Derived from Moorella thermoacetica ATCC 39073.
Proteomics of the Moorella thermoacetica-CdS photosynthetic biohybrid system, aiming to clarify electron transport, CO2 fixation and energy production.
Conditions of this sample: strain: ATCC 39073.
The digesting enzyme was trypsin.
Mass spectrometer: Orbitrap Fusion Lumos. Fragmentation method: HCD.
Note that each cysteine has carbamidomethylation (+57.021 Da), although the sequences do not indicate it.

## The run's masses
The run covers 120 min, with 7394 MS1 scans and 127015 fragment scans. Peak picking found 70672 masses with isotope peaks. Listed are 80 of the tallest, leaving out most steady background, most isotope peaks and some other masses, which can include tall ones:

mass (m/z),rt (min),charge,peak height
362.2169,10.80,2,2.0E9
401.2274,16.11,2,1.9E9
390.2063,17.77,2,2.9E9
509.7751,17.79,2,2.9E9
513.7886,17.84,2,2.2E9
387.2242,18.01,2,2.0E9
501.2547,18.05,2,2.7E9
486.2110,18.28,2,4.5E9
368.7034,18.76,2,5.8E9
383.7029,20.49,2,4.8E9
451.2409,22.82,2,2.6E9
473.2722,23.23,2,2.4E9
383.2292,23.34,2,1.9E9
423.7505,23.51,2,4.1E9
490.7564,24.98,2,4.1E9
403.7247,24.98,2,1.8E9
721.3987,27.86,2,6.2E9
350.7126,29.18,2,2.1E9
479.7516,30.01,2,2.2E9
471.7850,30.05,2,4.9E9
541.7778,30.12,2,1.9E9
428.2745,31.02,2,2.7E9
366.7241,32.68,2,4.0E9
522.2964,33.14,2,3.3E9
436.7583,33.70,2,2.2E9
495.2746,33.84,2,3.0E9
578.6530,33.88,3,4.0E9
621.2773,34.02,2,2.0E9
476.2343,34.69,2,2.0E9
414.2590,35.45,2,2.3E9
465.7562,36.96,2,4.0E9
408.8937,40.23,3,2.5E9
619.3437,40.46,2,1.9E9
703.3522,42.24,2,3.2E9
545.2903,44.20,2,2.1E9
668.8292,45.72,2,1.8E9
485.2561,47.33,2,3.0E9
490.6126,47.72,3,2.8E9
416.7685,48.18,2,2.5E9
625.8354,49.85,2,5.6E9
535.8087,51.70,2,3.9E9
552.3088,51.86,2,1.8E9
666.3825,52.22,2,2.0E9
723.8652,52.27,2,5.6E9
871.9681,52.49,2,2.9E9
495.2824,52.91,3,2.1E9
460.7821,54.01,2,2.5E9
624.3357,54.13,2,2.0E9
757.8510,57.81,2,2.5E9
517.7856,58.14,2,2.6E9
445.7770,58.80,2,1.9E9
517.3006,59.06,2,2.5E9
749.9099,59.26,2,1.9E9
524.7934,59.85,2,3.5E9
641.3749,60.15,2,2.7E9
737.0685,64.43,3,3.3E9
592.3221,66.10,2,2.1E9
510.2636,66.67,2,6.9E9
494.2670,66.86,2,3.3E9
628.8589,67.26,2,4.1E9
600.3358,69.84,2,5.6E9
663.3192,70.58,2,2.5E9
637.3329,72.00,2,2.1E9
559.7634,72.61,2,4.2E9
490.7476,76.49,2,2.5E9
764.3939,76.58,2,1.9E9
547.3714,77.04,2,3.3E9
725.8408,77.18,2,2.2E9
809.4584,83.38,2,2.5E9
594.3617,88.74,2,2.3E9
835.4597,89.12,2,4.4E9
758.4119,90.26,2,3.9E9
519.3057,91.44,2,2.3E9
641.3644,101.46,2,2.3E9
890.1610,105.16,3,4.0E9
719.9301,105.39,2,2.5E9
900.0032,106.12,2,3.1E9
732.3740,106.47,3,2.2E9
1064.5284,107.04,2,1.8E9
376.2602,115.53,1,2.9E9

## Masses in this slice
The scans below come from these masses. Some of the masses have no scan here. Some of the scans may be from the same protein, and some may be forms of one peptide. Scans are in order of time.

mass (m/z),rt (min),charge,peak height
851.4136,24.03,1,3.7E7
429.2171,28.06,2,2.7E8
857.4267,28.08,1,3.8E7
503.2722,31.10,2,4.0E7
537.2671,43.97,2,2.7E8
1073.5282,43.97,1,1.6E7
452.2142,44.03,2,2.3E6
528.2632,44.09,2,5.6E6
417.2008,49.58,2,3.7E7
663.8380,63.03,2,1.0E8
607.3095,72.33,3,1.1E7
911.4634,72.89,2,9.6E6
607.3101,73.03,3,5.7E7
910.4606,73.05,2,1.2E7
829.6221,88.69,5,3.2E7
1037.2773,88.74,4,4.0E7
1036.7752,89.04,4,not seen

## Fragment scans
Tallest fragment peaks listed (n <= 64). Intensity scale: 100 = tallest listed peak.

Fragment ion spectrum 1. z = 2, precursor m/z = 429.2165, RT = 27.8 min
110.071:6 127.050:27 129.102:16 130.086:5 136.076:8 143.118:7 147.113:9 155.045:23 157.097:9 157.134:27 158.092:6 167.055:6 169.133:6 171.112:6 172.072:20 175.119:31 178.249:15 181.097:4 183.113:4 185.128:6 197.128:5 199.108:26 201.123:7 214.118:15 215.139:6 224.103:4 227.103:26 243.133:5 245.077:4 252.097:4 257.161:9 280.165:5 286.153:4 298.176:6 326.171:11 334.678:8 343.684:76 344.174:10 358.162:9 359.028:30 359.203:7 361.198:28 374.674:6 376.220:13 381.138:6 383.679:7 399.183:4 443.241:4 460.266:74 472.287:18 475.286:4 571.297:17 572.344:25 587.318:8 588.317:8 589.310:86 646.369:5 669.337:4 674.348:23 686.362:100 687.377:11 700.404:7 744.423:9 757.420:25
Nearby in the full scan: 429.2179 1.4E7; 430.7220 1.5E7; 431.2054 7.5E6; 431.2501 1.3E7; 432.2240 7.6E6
Shortlist:
  GNPEVWR [99%]
Source protein: Zn-dependent hydrolases of the beta-lactamase fold protein (Moth_0731, Q2RKJ0)
Annotation: 155.045 -> b2-NH3; 158.092 -> y1-NH3; 172.072 -> b2; 175.119 -> y1; 199.108 -> int PE-CO; 227.103 -> int PE; 252.097 -> b3-NH3; 286.153 -> y4-H2O^2+; 326.171 -> int PEV; 334.678 -> y5-H2O^2+; 343.684 -> y5^2+; 344.174 -> y2-NH3; 361.198 -> y2; 381.138 -> b4-NH3; 443.241 -> y3-NH3; 460.266 -> y3; 571.297 -> y4-H2O; 589.310 -> y4; 669.337 -> y5-NH3; 686.362 -> y5
Looks chimeric with: ALSDLPSR, charge 2, m/z 429.74; its peaks: 185.128 -> b2; 359.203 -> y3; 472.287 -> y4; 587.318 -> y5; 674.348 -> y6

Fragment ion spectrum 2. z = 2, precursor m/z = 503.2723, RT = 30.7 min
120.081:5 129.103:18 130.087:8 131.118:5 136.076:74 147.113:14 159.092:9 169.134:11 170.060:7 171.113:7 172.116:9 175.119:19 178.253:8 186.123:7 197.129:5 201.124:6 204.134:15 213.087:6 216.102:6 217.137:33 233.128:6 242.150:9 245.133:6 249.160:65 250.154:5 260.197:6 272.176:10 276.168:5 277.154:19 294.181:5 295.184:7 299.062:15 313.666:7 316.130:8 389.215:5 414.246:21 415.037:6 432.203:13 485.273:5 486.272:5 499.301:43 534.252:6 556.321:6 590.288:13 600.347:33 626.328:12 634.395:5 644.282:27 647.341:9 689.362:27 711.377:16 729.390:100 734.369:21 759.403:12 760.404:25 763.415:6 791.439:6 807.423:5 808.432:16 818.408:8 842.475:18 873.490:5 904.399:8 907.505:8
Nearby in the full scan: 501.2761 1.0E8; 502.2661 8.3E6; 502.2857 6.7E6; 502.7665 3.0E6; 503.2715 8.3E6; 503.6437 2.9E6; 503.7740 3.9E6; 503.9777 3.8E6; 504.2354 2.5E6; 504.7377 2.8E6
Shortlist:
  YLETPAGVR [99%]
Source protein: Zn-dependent hydrolases of the beta-lactamase fold protein (Moth_0731, Q2RKJ0)
Annotation: 136.076 -> imm(Y); 175.119 -> y1; 249.160 -> a2; 250.154 -> y5^2+; 277.154 -> b2; 499.301 -> y5; 600.347 -> y6; 711.377 -> y7-H2O; 729.390 -> y7; 842.475 -> y8

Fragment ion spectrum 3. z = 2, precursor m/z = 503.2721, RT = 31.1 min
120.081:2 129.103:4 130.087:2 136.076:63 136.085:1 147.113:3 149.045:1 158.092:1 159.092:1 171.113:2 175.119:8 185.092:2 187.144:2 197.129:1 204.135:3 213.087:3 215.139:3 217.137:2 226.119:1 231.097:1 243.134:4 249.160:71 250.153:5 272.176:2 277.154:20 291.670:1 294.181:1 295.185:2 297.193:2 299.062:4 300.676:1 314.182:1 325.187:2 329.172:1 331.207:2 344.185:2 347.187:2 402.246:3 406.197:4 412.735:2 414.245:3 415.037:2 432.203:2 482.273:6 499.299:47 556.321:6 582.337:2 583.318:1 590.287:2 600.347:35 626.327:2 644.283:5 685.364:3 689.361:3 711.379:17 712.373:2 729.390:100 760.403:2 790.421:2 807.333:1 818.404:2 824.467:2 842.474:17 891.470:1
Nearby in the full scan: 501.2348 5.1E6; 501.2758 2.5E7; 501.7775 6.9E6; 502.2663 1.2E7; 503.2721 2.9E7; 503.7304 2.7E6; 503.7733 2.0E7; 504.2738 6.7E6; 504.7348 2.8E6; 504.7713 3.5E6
The same precursor as scan 2 and at about the same time. Recurring here: that scan's b2, y1, y5, y5^2+, y6, y7 and y8.
Shortlist:
  YLETPAGVR [99%]
Source protein: Zn-dependent hydrolases of the beta-lactamase fold protein (Moth_0731, Q2RKJ0)
Annotation: 136.076 -> imm(Y); 158.092 -> y1-NH3; 175.119 -> y1; 213.087 -> int ET-H2O; 215.139 -> int LE-CO; 226.119 -> int PAG; 231.097 -> int ET; 243.134 -> int LE; 249.160 -> a2; 250.153 -> y5^2+; 277.154 -> b2; 291.670 -> y6-H2O^2+; 300.676 -> y6^2+; 314.182 -> y3-NH3; 325.187 -> int PAGV; 331.207 -> y3; 344.185 -> int LET; 402.246 -> y4; 406.197 -> b3; 412.735 -> y8-H2O^2+; 482.273 -> y5-NH3; 499.299 -> y5; 582.337 -> y6-H2O; 583.318 -> y6-NH3; 600.347 -> y6; 711.379 -> y7-H2O; 729.390 -> y7; 824.467 -> y8-H2O; 842.474 -> y8

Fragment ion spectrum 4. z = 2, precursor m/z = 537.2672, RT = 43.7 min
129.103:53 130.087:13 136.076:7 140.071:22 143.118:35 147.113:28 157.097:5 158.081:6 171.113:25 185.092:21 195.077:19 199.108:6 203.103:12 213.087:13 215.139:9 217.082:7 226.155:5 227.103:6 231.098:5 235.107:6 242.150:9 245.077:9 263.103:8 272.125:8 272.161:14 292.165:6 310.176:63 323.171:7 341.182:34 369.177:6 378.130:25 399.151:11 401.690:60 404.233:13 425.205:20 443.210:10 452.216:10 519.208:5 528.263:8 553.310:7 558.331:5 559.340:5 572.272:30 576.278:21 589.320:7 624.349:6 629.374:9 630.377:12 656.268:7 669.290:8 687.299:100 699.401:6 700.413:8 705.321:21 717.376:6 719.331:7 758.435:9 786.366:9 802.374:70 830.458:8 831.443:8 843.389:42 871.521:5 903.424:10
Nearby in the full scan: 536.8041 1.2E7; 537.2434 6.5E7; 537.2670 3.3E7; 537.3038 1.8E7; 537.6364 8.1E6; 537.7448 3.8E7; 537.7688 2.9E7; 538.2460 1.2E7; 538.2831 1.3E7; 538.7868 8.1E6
Shortlist:
  GLTPEGDWAK [99%]
Source protein: Zn-dependent hydrolases of the beta-lactamase fold protein (Moth_0731, Q2RKJ0)
Annotation: 129.103 -> y1-H2O; 130.087 -> y1-NH3; 143.118 -> a2; 147.113 -> y1; 171.113 -> b2; 199.108 -> int TP; 215.139 -> int LT; 227.103 -> int PE; 272.161 -> b3; 399.151 -> int PEGD; 401.690 -> y7^2+; 404.233 -> y3; 443.210 -> y8-H2O^2+; 452.216 -> y8^2+; 528.263 -> precursor-H2O^2+; 576.278 -> y5; 656.268 -> int PEGDWA; 705.321 -> y6; 802.374 -> y7; 903.424 -> y8
Looks chimeric with: ETGVDFDYK, charge 2, m/z 537.24; its peaks: 231.098 -> b2; 310.176 -> y2; 425.205 -> y3; 572.272 -> y4; 687.299 -> y5; 786.366 -> y6; 843.389 -> y7

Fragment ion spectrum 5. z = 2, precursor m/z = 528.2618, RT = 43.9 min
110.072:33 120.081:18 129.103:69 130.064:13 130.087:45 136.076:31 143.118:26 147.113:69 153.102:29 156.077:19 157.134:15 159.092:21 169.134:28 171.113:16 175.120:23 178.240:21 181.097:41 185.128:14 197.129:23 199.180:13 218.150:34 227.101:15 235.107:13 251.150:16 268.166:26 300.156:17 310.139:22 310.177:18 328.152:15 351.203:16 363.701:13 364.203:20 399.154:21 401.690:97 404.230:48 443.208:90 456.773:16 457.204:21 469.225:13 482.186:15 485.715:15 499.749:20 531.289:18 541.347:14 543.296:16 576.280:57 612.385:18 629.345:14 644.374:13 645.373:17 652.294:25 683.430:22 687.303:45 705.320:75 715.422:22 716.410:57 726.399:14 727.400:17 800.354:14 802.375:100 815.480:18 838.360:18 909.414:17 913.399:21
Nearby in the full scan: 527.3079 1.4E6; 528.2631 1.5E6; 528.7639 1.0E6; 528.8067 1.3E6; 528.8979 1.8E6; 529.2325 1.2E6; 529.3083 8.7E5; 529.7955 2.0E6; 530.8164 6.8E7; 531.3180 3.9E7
Against scan 4, this peptide measures about 18.01 Da lighter. The peaks in common include scan 4's b2, y1, y3, y5, y6, y7 and y7^2+. Shifted by that mass, divided by the ion's charge: scan 4's y8^2+ to 443.208.
Shortlist:
  GLT(-18.01)PEGDWAK [90%]
Source protein: Zn-dependent hydrolases of the beta-lactamase fold protein (Moth_0731, Q2RKJ0)
Annotation: 129.103 -> y1-H2O; 130.087 -> y1-NH3; 143.118 -> a2; 147.113 -> y1; 153.102 -> b2-H2O; 159.092 -> imm(W); 169.134 -> int LT(-18.01)-CO; 171.113 -> b2; 181.097 -> int T(-18.01)P; 197.129 -> int LT(-18.01); 218.150 -> y2; 227.101 -> int PE; 310.139 -> int T(-18.01)PE; 351.203 -> b4; 399.154 -> int PEGD; 401.690 -> y7^2+; 404.230 -> y3; 443.208 -> y8^2+; 499.749 -> y9^2+; 576.280 -> y5; 652.294 -> b7; 705.320 -> y6; 802.375 -> y7; 909.414 -> b9

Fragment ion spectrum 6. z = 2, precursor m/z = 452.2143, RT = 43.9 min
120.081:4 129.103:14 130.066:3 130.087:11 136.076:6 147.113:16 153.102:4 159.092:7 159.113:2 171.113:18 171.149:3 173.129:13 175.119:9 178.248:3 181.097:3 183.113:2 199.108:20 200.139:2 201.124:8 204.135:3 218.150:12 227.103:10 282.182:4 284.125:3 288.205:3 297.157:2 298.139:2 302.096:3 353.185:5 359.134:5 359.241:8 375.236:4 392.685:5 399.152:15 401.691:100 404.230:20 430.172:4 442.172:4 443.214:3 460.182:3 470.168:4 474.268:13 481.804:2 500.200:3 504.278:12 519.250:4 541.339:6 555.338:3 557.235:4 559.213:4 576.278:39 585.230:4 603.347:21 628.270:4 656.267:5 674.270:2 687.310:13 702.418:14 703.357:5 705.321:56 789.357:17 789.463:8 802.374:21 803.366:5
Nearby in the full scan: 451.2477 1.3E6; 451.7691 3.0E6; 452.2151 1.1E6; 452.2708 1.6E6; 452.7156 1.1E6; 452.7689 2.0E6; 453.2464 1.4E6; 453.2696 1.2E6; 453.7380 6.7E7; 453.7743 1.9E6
Compared with scan 4, this peptide measures about 170.11 Da lighter. The peaks in common include scan 4's y1, y3, y5, y6, y7 and y7^2+.
Shortlist:
  TPEGDWAK [99%]
Source protein: Zn-dependent hydrolases of the beta-lactamase fold protein (Moth_0731, Q2RKJ0)
Annotation: 129.103 -> y1-H2O; 130.087 -> y1-NH3; 147.113 -> y1; 159.092 -> imm(W); 171.113 -> a2; 181.097 -> b2-H2O; 199.108 -> b2; 200.139 -> y2-H2O; 201.124 -> y2-NH3; 218.150 -> y2; 227.103 -> int PE; 284.125 -> int PEG; 302.096 -> int EGD; 359.134 -> int GDW; 392.685 -> y7-H2O^2+; 399.152 -> int PEGD; 401.691 -> y7^2+; 404.230 -> y3; 430.172 -> int GDWA; 443.214 -> precursor-H2O^2+; 500.200 -> b5; 576.278 -> y5; 585.230 -> int PEGDW; 656.267 -> int PEGDWA; 687.310 -> y6-H2O; 705.321 -> y6; 802.374 -> y7

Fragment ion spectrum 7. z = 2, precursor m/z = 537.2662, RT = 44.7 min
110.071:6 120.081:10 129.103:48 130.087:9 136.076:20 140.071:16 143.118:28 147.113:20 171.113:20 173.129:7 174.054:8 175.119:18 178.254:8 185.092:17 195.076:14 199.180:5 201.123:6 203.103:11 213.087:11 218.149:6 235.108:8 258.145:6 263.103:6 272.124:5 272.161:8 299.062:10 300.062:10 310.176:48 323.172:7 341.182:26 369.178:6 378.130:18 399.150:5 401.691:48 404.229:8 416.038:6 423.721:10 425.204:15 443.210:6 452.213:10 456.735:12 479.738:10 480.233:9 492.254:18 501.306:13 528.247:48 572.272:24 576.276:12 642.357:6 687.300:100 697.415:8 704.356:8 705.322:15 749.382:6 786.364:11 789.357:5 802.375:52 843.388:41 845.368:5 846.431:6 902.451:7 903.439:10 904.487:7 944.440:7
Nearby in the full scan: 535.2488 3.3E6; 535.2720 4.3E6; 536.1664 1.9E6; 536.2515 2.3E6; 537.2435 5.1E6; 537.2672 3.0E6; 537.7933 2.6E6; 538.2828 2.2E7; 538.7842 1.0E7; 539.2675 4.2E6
Same precursor as scan 4. Shared peaks include that scan's b3, y1, y3, y5, y6, y7, y7^2+ and y8^2+.
Shortlist:
  GLTPEGDWAK [99%]
Source protein: Zn-dependent hydrolases of the beta-lactamase fold protein (Moth_0731, Q2RKJ0)
Annotation: 129.103 -> y1-H2O; 130.087 -> y1-NH3; 143.118 -> a2; 147.113 -> y1; 171.113 -> b2; 201.123 -> y2-NH3; 218.149 -> y2; 272.161 -> b3; 399.150 -> int PEGD; 401.691 -> y7^2+; 404.229 -> y3; 443.210 -> y8-H2O^2+; 452.213 -> y8^2+; 576.276 -> y5; 705.322 -> y6; 802.375 -> y7
Looks chimeric with: ETGVDFDYK, charge 2, m/z 537.24; its peaks: 310.176 -> y2; 425.204 -> y3; 572.272 -> y4; 687.300 -> y5; 786.364 -> y6; 843.388 -> y7; 944.440 -> y8

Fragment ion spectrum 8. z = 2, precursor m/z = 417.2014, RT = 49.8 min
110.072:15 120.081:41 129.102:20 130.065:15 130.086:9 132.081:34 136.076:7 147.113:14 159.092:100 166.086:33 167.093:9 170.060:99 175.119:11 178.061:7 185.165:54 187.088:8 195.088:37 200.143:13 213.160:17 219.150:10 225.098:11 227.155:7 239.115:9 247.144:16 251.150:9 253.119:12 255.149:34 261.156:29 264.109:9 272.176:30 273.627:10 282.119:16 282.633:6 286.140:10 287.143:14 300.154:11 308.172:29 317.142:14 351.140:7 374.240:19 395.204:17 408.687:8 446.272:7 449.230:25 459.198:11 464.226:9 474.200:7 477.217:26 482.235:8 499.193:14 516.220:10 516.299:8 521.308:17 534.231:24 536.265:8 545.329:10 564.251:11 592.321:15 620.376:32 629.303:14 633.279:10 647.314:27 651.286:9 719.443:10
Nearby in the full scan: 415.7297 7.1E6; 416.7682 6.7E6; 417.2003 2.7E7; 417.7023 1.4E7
Shortlist:
  WLGHSSF [85%]
Source protein: Zn-dependent hydrolases of the beta-lactamase fold protein (Moth_0731, Q2RKJ0)
Annotation: 110.072 -> imm(H); 120.081 -> imm(F); 159.092 -> imm(W); 166.086 -> y1; 253.119 -> y2; 264.109 -> int GHS-H2O; 272.176 -> a2; 282.119 -> int GHS; 308.172 -> int LGH; 395.204 -> int LGHS; 408.687 -> precursor-NH3^2+; 459.198 -> y4-H2O; 516.220 -> y5-H2O; 534.231 -> y5; 629.303 -> y6-H2O; 647.314 -> y6

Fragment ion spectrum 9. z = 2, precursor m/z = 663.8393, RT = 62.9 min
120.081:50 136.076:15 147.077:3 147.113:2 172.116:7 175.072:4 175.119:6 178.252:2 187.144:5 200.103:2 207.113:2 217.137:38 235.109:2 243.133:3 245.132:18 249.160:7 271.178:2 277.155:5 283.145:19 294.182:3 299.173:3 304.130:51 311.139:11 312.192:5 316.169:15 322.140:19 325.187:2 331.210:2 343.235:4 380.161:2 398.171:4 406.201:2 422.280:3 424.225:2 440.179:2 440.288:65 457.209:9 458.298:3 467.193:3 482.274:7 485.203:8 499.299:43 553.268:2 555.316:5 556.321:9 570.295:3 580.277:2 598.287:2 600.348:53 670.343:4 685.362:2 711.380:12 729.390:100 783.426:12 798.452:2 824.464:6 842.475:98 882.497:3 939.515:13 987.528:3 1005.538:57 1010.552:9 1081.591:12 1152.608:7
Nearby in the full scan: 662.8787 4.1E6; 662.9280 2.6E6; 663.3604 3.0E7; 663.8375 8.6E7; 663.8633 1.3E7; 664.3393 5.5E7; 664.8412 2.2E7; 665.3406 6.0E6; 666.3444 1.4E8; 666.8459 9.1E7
Against scan 2, this peptide measures about 321.13 Da heavier. The peaks in common include that scan's y1, y5, y6, y7 and y8. Moved by the same mass: that scan's b2 to 598.287 (b5 here).
Shortlist:
  SSFYLETPAGVR [99%]
Source protein: Zn-dependent hydrolases of the beta-lactamase fold protein (Moth_0731, Q2RKJ0)
Annotation: 120.081 -> imm(F); 136.076 -> imm(Y); 147.077 -> a2; 175.072 -> b2; 175.119 -> y1; 207.113 -> int SF-CO; 235.109 -> int SF; 243.133 -> int LE; 249.160 -> int YL-CO; 277.155 -> int YL; 283.145 -> int FY-CO; 304.130 -> b3-H2O; 311.139 -> int FY; 322.140 -> b3; 325.187 -> int PAGV; 331.210 -> y3; 380.161 -> int SFY-H2O; 398.171 -> int SFY; 406.201 -> int YLE; 424.225 -> int FYL; 457.209 -> a4; 467.193 -> b4-H2O; 482.274 -> y5-NH3; 485.203 -> b4; 499.299 -> y5; 553.268 -> int FYLE; 570.295 -> a5; 580.277 -> b5-H2O; 598.287 -> b5; 600.348 -> y6; 711.380 -> y7-H2O; 729.390 -> y7; 824.464 -> y8-H2O; 842.475 -> y8; 987.528 -> y9-H2O; 1005.538 -> y9; 1152.608 -> y10

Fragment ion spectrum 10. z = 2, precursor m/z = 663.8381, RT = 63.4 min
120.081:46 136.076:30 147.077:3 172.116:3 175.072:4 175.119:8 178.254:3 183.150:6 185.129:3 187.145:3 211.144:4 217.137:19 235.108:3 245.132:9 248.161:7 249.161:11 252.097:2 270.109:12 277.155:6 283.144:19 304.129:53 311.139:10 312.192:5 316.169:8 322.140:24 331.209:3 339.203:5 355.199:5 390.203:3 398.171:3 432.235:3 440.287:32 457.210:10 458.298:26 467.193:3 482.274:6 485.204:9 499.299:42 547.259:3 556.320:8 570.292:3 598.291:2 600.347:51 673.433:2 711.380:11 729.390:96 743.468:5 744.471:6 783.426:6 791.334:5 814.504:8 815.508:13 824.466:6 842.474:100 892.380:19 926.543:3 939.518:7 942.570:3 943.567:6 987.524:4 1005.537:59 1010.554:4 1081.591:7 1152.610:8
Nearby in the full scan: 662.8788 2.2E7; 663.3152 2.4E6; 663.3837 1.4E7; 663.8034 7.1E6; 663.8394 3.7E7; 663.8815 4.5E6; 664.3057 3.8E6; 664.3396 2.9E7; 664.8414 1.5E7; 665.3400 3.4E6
Same precursor as scan 9 and at about the same time. Recurring here: scan 9's y1, y3, y5, y6, y7, y8, y9 and y10.
Shortlist:
  SSFYLETPAGVR [99%]
Source protein: Zn-dependent hydrolases of the beta-lactamase fold protein (Moth_0731, Q2RKJ0)
Annotation: 120.081 -> imm(F); 136.076 -> imm(Y); 147.077 -> a2; 175.072 -> b2; 175.119 -> y1; 235.108 -> int SF; 249.161 -> int YL-CO; 277.155 -> int YL; 283.144 -> int FY-CO; 304.129 -> b3-H2O; 311.139 -> int FY; 322.140 -> b3; 331.209 -> y3; 398.171 -> int SFY; 457.210 -> a4; 467.193 -> b4-H2O; 482.274 -> y5-NH3; 485.204 -> b4; 499.299 -> y5; 570.292 -> a5; 598.291 -> b5; 600.347 -> y6; 711.380 -> y7-H2O; 729.390 -> y7; 824.466 -> y8-H2O; 842.474 -> y8; 987.524 -> y9-H2O; 1005.537 -> y9; 1152.610 -> y10

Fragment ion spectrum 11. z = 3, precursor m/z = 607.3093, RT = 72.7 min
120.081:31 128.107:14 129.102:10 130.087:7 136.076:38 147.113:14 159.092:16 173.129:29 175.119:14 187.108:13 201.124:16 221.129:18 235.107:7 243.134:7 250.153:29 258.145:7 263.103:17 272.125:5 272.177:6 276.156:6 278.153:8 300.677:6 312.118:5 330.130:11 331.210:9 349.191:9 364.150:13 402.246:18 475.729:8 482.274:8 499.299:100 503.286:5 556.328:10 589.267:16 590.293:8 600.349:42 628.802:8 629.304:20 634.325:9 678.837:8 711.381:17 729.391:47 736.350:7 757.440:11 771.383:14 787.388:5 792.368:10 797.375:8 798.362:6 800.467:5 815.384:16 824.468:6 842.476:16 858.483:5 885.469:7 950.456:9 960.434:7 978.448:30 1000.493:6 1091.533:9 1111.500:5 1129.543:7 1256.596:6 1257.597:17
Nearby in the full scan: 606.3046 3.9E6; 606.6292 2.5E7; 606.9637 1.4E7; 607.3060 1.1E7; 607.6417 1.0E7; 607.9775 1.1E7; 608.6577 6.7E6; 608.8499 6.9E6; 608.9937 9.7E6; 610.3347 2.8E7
Relative to scan 9, the neutral mass is about 493.24 Da heavier. Shared peaks include scan 9's y1, y3, y5, y6, y7 and y8. Moved by the same mass: that scan's b3 to 815.384 (b7 here), b4 to 978.448 (b8 here), b5 to 1091.533 (b9 here).
Shortlist:
  WLGHSSFYLETPAGVR [99%]
Source protein: Zn-dependent hydrolases of the beta-lactamase fold protein (Moth_0731, Q2RKJ0)
Annotation: 120.081 -> imm(F); 136.076 -> imm(Y); 159.092 -> imm(W); 175.119 -> y1; 235.107 -> int SF; 243.134 -> int LE; 250.153 -> y5^2+; 272.177 -> a2; 300.677 -> y6^2+; 331.210 -> y3; 402.246 -> y4; 482.274 -> y5-NH3; 499.299 -> y5; 600.349 -> y6; 711.381 -> y7-H2O; 729.391 -> y7; 736.350 -> b13-H2O^2+; 787.388 -> a7; 797.375 -> b7-H2O; 815.384 -> b7; 824.468 -> y8-H2O; 842.476 -> y8; 950.456 -> a8; 960.434 -> b8-H2O; 978.448 -> b8; 1091.533 -> b9
Looks chimeric with: VTFDVGAEDIHMNIEK, charge 3, m/z 606.63; its peaks: 147.113 -> y1; 201.124 -> b2; 276.156 -> y2; 503.286 -> y4; 634.325 -> y5; 771.383 -> y6; 1256.596 -> y11

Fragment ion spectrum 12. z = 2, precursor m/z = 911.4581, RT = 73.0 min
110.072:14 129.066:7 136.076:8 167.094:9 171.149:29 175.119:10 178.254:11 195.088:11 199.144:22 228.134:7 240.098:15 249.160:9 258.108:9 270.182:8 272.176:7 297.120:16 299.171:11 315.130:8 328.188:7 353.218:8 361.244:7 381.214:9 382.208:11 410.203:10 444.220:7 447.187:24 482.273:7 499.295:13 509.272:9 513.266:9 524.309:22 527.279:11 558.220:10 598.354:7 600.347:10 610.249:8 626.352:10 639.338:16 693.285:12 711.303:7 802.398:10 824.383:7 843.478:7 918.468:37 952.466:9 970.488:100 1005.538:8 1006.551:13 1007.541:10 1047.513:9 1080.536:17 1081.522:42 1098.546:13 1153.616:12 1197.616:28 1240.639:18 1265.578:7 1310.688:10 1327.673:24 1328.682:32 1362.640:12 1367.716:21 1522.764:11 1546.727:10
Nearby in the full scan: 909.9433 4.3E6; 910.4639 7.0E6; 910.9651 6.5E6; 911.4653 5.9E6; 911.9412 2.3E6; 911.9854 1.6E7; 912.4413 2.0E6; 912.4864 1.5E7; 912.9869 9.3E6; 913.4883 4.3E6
Shortlist:
  WLGHSSFYLETPAGVR with an M+2 precursor [70%]
Source protein: Zn-dependent hydrolases of the beta-lactamase fold protein (Moth_0731, Q2RKJ0), if the peptide is right
Annotation: 110.072 -> imm(H); 136.076 -> imm(Y); 175.119 -> y1; 272.176 -> a2; 482.273 -> y5-NH3; 499.295 -> y5; 600.347 -> y6; 1005.538 -> y9; 1546.727 -> b14

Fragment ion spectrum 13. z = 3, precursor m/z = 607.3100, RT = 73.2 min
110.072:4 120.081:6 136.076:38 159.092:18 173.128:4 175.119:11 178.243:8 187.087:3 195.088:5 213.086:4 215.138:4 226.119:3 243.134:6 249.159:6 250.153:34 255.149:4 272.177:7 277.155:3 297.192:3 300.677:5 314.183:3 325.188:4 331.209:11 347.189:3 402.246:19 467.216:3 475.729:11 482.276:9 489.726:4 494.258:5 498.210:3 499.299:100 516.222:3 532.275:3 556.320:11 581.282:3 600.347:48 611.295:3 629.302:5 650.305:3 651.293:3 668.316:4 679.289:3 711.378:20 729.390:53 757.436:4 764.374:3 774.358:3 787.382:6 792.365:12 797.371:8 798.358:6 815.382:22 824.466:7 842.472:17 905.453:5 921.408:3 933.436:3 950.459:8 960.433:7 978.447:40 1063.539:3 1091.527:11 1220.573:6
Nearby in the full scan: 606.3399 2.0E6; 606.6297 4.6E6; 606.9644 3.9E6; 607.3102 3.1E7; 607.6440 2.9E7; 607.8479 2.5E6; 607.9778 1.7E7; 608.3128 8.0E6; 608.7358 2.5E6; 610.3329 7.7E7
The same precursor as scan 11 and at about the same time. The peaks in common include scan 11's y3, y4, y5, y5^2+, y6, y6^2+, y7 and y8.
Shortlist:
  WLGHSSFYLETPAGVR [99%]
Source protein: Zn-dependent hydrolases of the beta-lactamase fold protein (Moth_0731, Q2RKJ0)
Annotation: 110.072 -> imm(H); 120.081 -> imm(F); 136.076 -> imm(Y); 159.092 -> imm(W); 175.119 -> y1; 195.088 -> int GH; 215.138 -> int LE-CO; 226.119 -> int PAG; 243.134 -> int LE; 249.159 -> int YL-CO; 250.153 -> y5^2+; 272.177 -> a2; 277.155 -> int YL; 300.677 -> y6^2+; 314.183 -> y3-NH3; 325.188 -> int PAGV; 331.209 -> y3; 402.246 -> y4; 482.276 -> y5-NH3; 489.726 -> b8^2+; 499.299 -> y5; 581.282 -> b5; 600.347 -> y6; 650.305 -> b6-H2O; 668.316 -> b6; 711.378 -> y7-H2O; 729.390 -> y7; 797.371 -> b7-H2O; 815.382 -> b7; 824.466 -> y8-H2O; 842.472 -> y8; 960.433 -> b8-H2O; 978.447 -> b8; 1063.539 -> a9; 1091.527 -> b9; 1220.573 -> b10

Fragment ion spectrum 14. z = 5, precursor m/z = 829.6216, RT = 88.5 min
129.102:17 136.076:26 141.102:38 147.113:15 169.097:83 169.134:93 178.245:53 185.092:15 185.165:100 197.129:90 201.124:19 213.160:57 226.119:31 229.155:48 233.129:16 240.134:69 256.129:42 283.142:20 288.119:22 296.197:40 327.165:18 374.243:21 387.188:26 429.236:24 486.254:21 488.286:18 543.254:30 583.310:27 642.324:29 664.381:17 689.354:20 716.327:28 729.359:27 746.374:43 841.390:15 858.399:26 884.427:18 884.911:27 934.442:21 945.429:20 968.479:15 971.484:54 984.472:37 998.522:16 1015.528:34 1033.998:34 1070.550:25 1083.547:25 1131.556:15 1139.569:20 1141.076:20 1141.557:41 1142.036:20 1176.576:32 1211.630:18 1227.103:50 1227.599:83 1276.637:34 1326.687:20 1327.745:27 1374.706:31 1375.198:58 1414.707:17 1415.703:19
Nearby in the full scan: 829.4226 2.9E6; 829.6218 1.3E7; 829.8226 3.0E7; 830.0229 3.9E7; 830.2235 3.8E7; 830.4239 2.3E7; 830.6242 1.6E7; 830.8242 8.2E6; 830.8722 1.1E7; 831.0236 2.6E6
Shortlist:
  LVTDPYGPQVSPAAPVVTADVVTVSHEHFDHNYLNNIK [99%]
Source protein: Zn-dependent hydrolases of the beta-lactamase fold protein (Moth_0731, Q2RKJ0)
Annotation: 129.102 -> y1-H2O; 136.076 -> imm(Y); 147.113 -> y1; 185.165 -> a2; 213.160 -> b2; 240.134 -> int PAA; 256.129 -> int SPA; 283.142 -> int GPQ; 288.119 -> int TAD; 296.197 -> b3-H2O; 327.165 -> int SPAA; 374.243 -> y3; 387.188 -> int VTAD; 429.236 -> b4; 488.286 -> y4; 583.310 -> int PVVTAD; 642.324 -> int PYGPQV; 689.354 -> b6; 746.374 -> b7; 884.427 -> y14^2+; 971.484 -> b9; 984.472 -> y16^2+; 998.522 -> y8-NH3; 1015.528 -> y8; 1033.998 -> y17^2+; 1070.550 -> b10; 1083.547 -> y18^2+; 1139.569 -> b11-H2O; 1141.076 -> y19^2+; 1176.576 -> y20^2+; 1227.103 -> y21^2+; 1227.599 -> y21^2+ iso1; 1276.637 -> y22^2+; 1374.706 -> y24^2+; 1375.198 -> y24^2+ iso1; 1414.707 -> y11; 1415.703 -> y11 iso1

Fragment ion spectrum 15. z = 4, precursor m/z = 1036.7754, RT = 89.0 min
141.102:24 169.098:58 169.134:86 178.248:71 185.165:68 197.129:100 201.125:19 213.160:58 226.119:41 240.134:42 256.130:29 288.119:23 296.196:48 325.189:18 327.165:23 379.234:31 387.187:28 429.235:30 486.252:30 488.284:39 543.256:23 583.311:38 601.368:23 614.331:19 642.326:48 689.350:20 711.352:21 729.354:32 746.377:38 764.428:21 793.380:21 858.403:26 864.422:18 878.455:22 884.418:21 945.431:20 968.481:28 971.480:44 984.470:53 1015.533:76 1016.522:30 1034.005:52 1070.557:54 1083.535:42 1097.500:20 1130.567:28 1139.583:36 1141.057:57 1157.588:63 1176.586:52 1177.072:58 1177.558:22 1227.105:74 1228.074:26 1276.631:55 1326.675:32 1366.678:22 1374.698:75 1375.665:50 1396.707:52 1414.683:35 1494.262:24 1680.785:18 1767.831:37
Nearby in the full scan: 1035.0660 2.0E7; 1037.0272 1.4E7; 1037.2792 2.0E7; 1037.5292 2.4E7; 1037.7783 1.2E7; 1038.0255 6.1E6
The same neutral mass as scan 14, in a different charge state and at about the same time. Shared peaks include that scan's y16^2+, y17^2+, y18^2+, y19^2+, y20^2+, y21^2+, y22^2+ and y24^2+.
Shortlist:
  LVTDPYGPQVSPAAPVVTADVVTVSHEHFDHNYLNNIK [99%]
Source protein: Zn-dependent hydrolases of the beta-lactamase fold protein (Moth_0731, Q2RKJ0)
Annotation: 141.102 -> int PA-CO; 169.098 -> int PA; 169.134 -> int PV-CO; 185.165 -> a2; 197.129 -> int PV; 201.125 -> int VT; 213.160 -> b2; 226.119 -> int PQ; 240.134 -> int PAA; 256.130 -> int SPA; 288.119 -> int TAD; 296.196 -> b3-H2O; 325.189 -> int PQV; 327.165 -> int SPAA; 387.187 -> int VTAD; 429.235 -> b4; 488.284 -> y4; 543.256 -> int PYGPQ; 583.311 -> int PVVTAD; 601.368 -> y5; 642.326 -> int PYGPQV; 689.350 -> b6; 746.377 -> b7; 764.428 -> y6; 884.418 -> y14^2+; 971.480 -> b9; 984.470 -> y16^2+; 1015.533 -> y8; 1034.005 -> y17^2+; 1070.557 -> b10; 1083.535 -> y18^2+; 1130.567 -> y9; 1139.583 -> b11-H2O; 1141.057 -> y19^2+; 1157.588 -> b11; 1176.586 -> y20^2+; 1227.105 -> y21^2+; 1276.631 -> y22^2+; 1374.698 -> y24^2+; 1396.707 -> b14; 1414.683 -> y11; 1494.262 -> y27^2+; 1680.785 -> y13; 1767.831 -> y14

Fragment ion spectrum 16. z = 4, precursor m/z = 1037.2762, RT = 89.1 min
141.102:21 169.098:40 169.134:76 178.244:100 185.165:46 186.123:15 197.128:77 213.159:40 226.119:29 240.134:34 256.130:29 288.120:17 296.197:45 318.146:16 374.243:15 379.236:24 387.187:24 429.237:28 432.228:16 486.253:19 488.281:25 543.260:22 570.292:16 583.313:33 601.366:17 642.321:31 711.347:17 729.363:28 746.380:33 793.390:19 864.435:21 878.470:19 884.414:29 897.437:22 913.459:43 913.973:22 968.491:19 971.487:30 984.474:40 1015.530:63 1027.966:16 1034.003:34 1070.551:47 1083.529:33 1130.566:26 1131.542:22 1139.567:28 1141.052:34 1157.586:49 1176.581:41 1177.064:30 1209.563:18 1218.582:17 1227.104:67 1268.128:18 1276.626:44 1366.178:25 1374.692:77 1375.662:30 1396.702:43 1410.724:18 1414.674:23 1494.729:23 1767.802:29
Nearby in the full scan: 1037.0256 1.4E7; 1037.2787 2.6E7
Shortlist:
  LVTDPYGPQVSPAAPVVTADVVTVSHEHFDHNYLNNIK with an M+2 precursor [99%]
Source protein: Zn-dependent hydrolases of the beta-lactamase fold protein (Moth_0731, Q2RKJ0)
Annotation: 141.102 -> int PA-CO; 169.098 -> int PA; 169.134 -> int PV-CO; 185.165 -> a2; 197.128 -> int PV; 213.159 -> b2; 226.119 -> int PQ; 240.134 -> int PAA; 256.130 -> int SPA; 288.120 -> int TAD; 296.197 -> b3-H2O; 318.146 -> int PYG; 374.243 -> y3; 387.187 -> int VTAD; 429.237 -> b4; 488.281 -> y4; 543.260 -> int PYGPQ; 601.366 -> y5; 642.321 -> int PYGPQV; 746.380 -> b7; 878.470 -> y7; 884.414 -> y14^2+; 971.487 -> b9; 984.474 -> y16^2+; 1015.530 -> y8; 1034.003 -> y17^2+; 1070.551 -> b10; 1083.529 -> y18^2+; 1130.566 -> y9; 1139.567 -> b11-H2O; 1141.052 -> y19^2+; 1157.586 -> b11; 1176.581 -> y20^2+; 1218.582 -> y21-NH3^2+; 1227.104 -> y21^2+; 1268.128 -> y22-NH3^2+; 1276.626 -> y22^2+; 1366.178 -> y24-NH3^2+; 1374.692 -> y24^2+; 1396.702 -> b14; 1414.674 -> y11; 1767.802 -> y14

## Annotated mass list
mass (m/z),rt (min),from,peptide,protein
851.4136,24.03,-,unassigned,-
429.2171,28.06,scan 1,GNPEVWR,Zn-dependent hydrolases of the beta-lactamase fold protein (Q2RKJ0)
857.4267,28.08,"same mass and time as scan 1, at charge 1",GNPEVWR,Zn-dependent hydrolases of the beta-lactamase fold protein (Q2RKJ0)
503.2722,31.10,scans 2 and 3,YLETPAGVR,Zn-dependent hydrolases of the beta-lactamase fold protein (Q2RKJ0)
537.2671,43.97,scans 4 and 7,GLTPEGDWAK,Zn-dependent hydrolases of the beta-lactamase fold protein (Q2RKJ0)
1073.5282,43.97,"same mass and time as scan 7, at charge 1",GLTPEGDWAK,Zn-dependent hydrolases of the beta-lactamase fold protein (Q2RKJ0)
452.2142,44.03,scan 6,TPEGDWAK,Zn-dependent hydrolases of the beta-lactamase fold protein (Q2RKJ0)
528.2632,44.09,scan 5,GLT(-18.01)PEGDWAK,Zn-dependent hydrolases of the beta-lactamase fold protein (Q2RKJ0)
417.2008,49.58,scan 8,WLGHSSF,Zn-dependent hydrolases of the beta-lactamase fold protein (Q2RKJ0)
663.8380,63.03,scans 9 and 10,SSFYLETPAGVR,Zn-dependent hydrolases of the beta-lactamase fold protein (Q2RKJ0)
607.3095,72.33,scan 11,WLGHSSFYLETPAGVR,Zn-dependent hydrolases of the beta-lactamase fold protein (Q2RKJ0)
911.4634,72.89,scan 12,WLGHSSFYLETPAGVR with an M+2 precursor (uncertain),"Zn-dependent hydrolases of the beta-lactamase fold protein (Q2RKJ0), if the peptide is right"
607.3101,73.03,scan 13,WLGHSSFYLETPAGVR,Zn-dependent hydrolases of the beta-lactamase fold protein (Q2RKJ0)
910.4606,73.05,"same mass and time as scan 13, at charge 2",WLGHSSFYLETPAGVR,Zn-dependent hydrolases of the beta-lactamase fold protein (Q2RKJ0)
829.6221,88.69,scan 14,LVTDPYGPQVSPAAPVVTADVVTVSHEHFDHNYLNNIK,Zn-dependent hydrolases of the beta-lactamase fold protein (Q2RKJ0)
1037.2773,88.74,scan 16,LVTDPYGPQVSPAAPVVTADVVTVSHEHFDHNYLNNIK with an M+2 precursor,Zn-dependent hydrolases of the beta-lactamase fold protein (Q2RKJ0)
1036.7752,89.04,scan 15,LVTDPYGPQVSPAAPVVTADVVTVSHEHFDHNYLNNIK,Zn-dependent hydrolases of the beta-lactamase fold protein (Q2RKJ0)

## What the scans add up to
- Scans 1, 2, 3, 4, 5, 6, 7, 8, 9, 10, 11, 13, 14, 15 and 16: 8 peptides of Zn-dependent hydrolases of the beta-lactamase fold protein (Moth_0731, Q2RKJ0). These scans cover residues 3-73 of its 223 residues. Scan 12 may belong here too.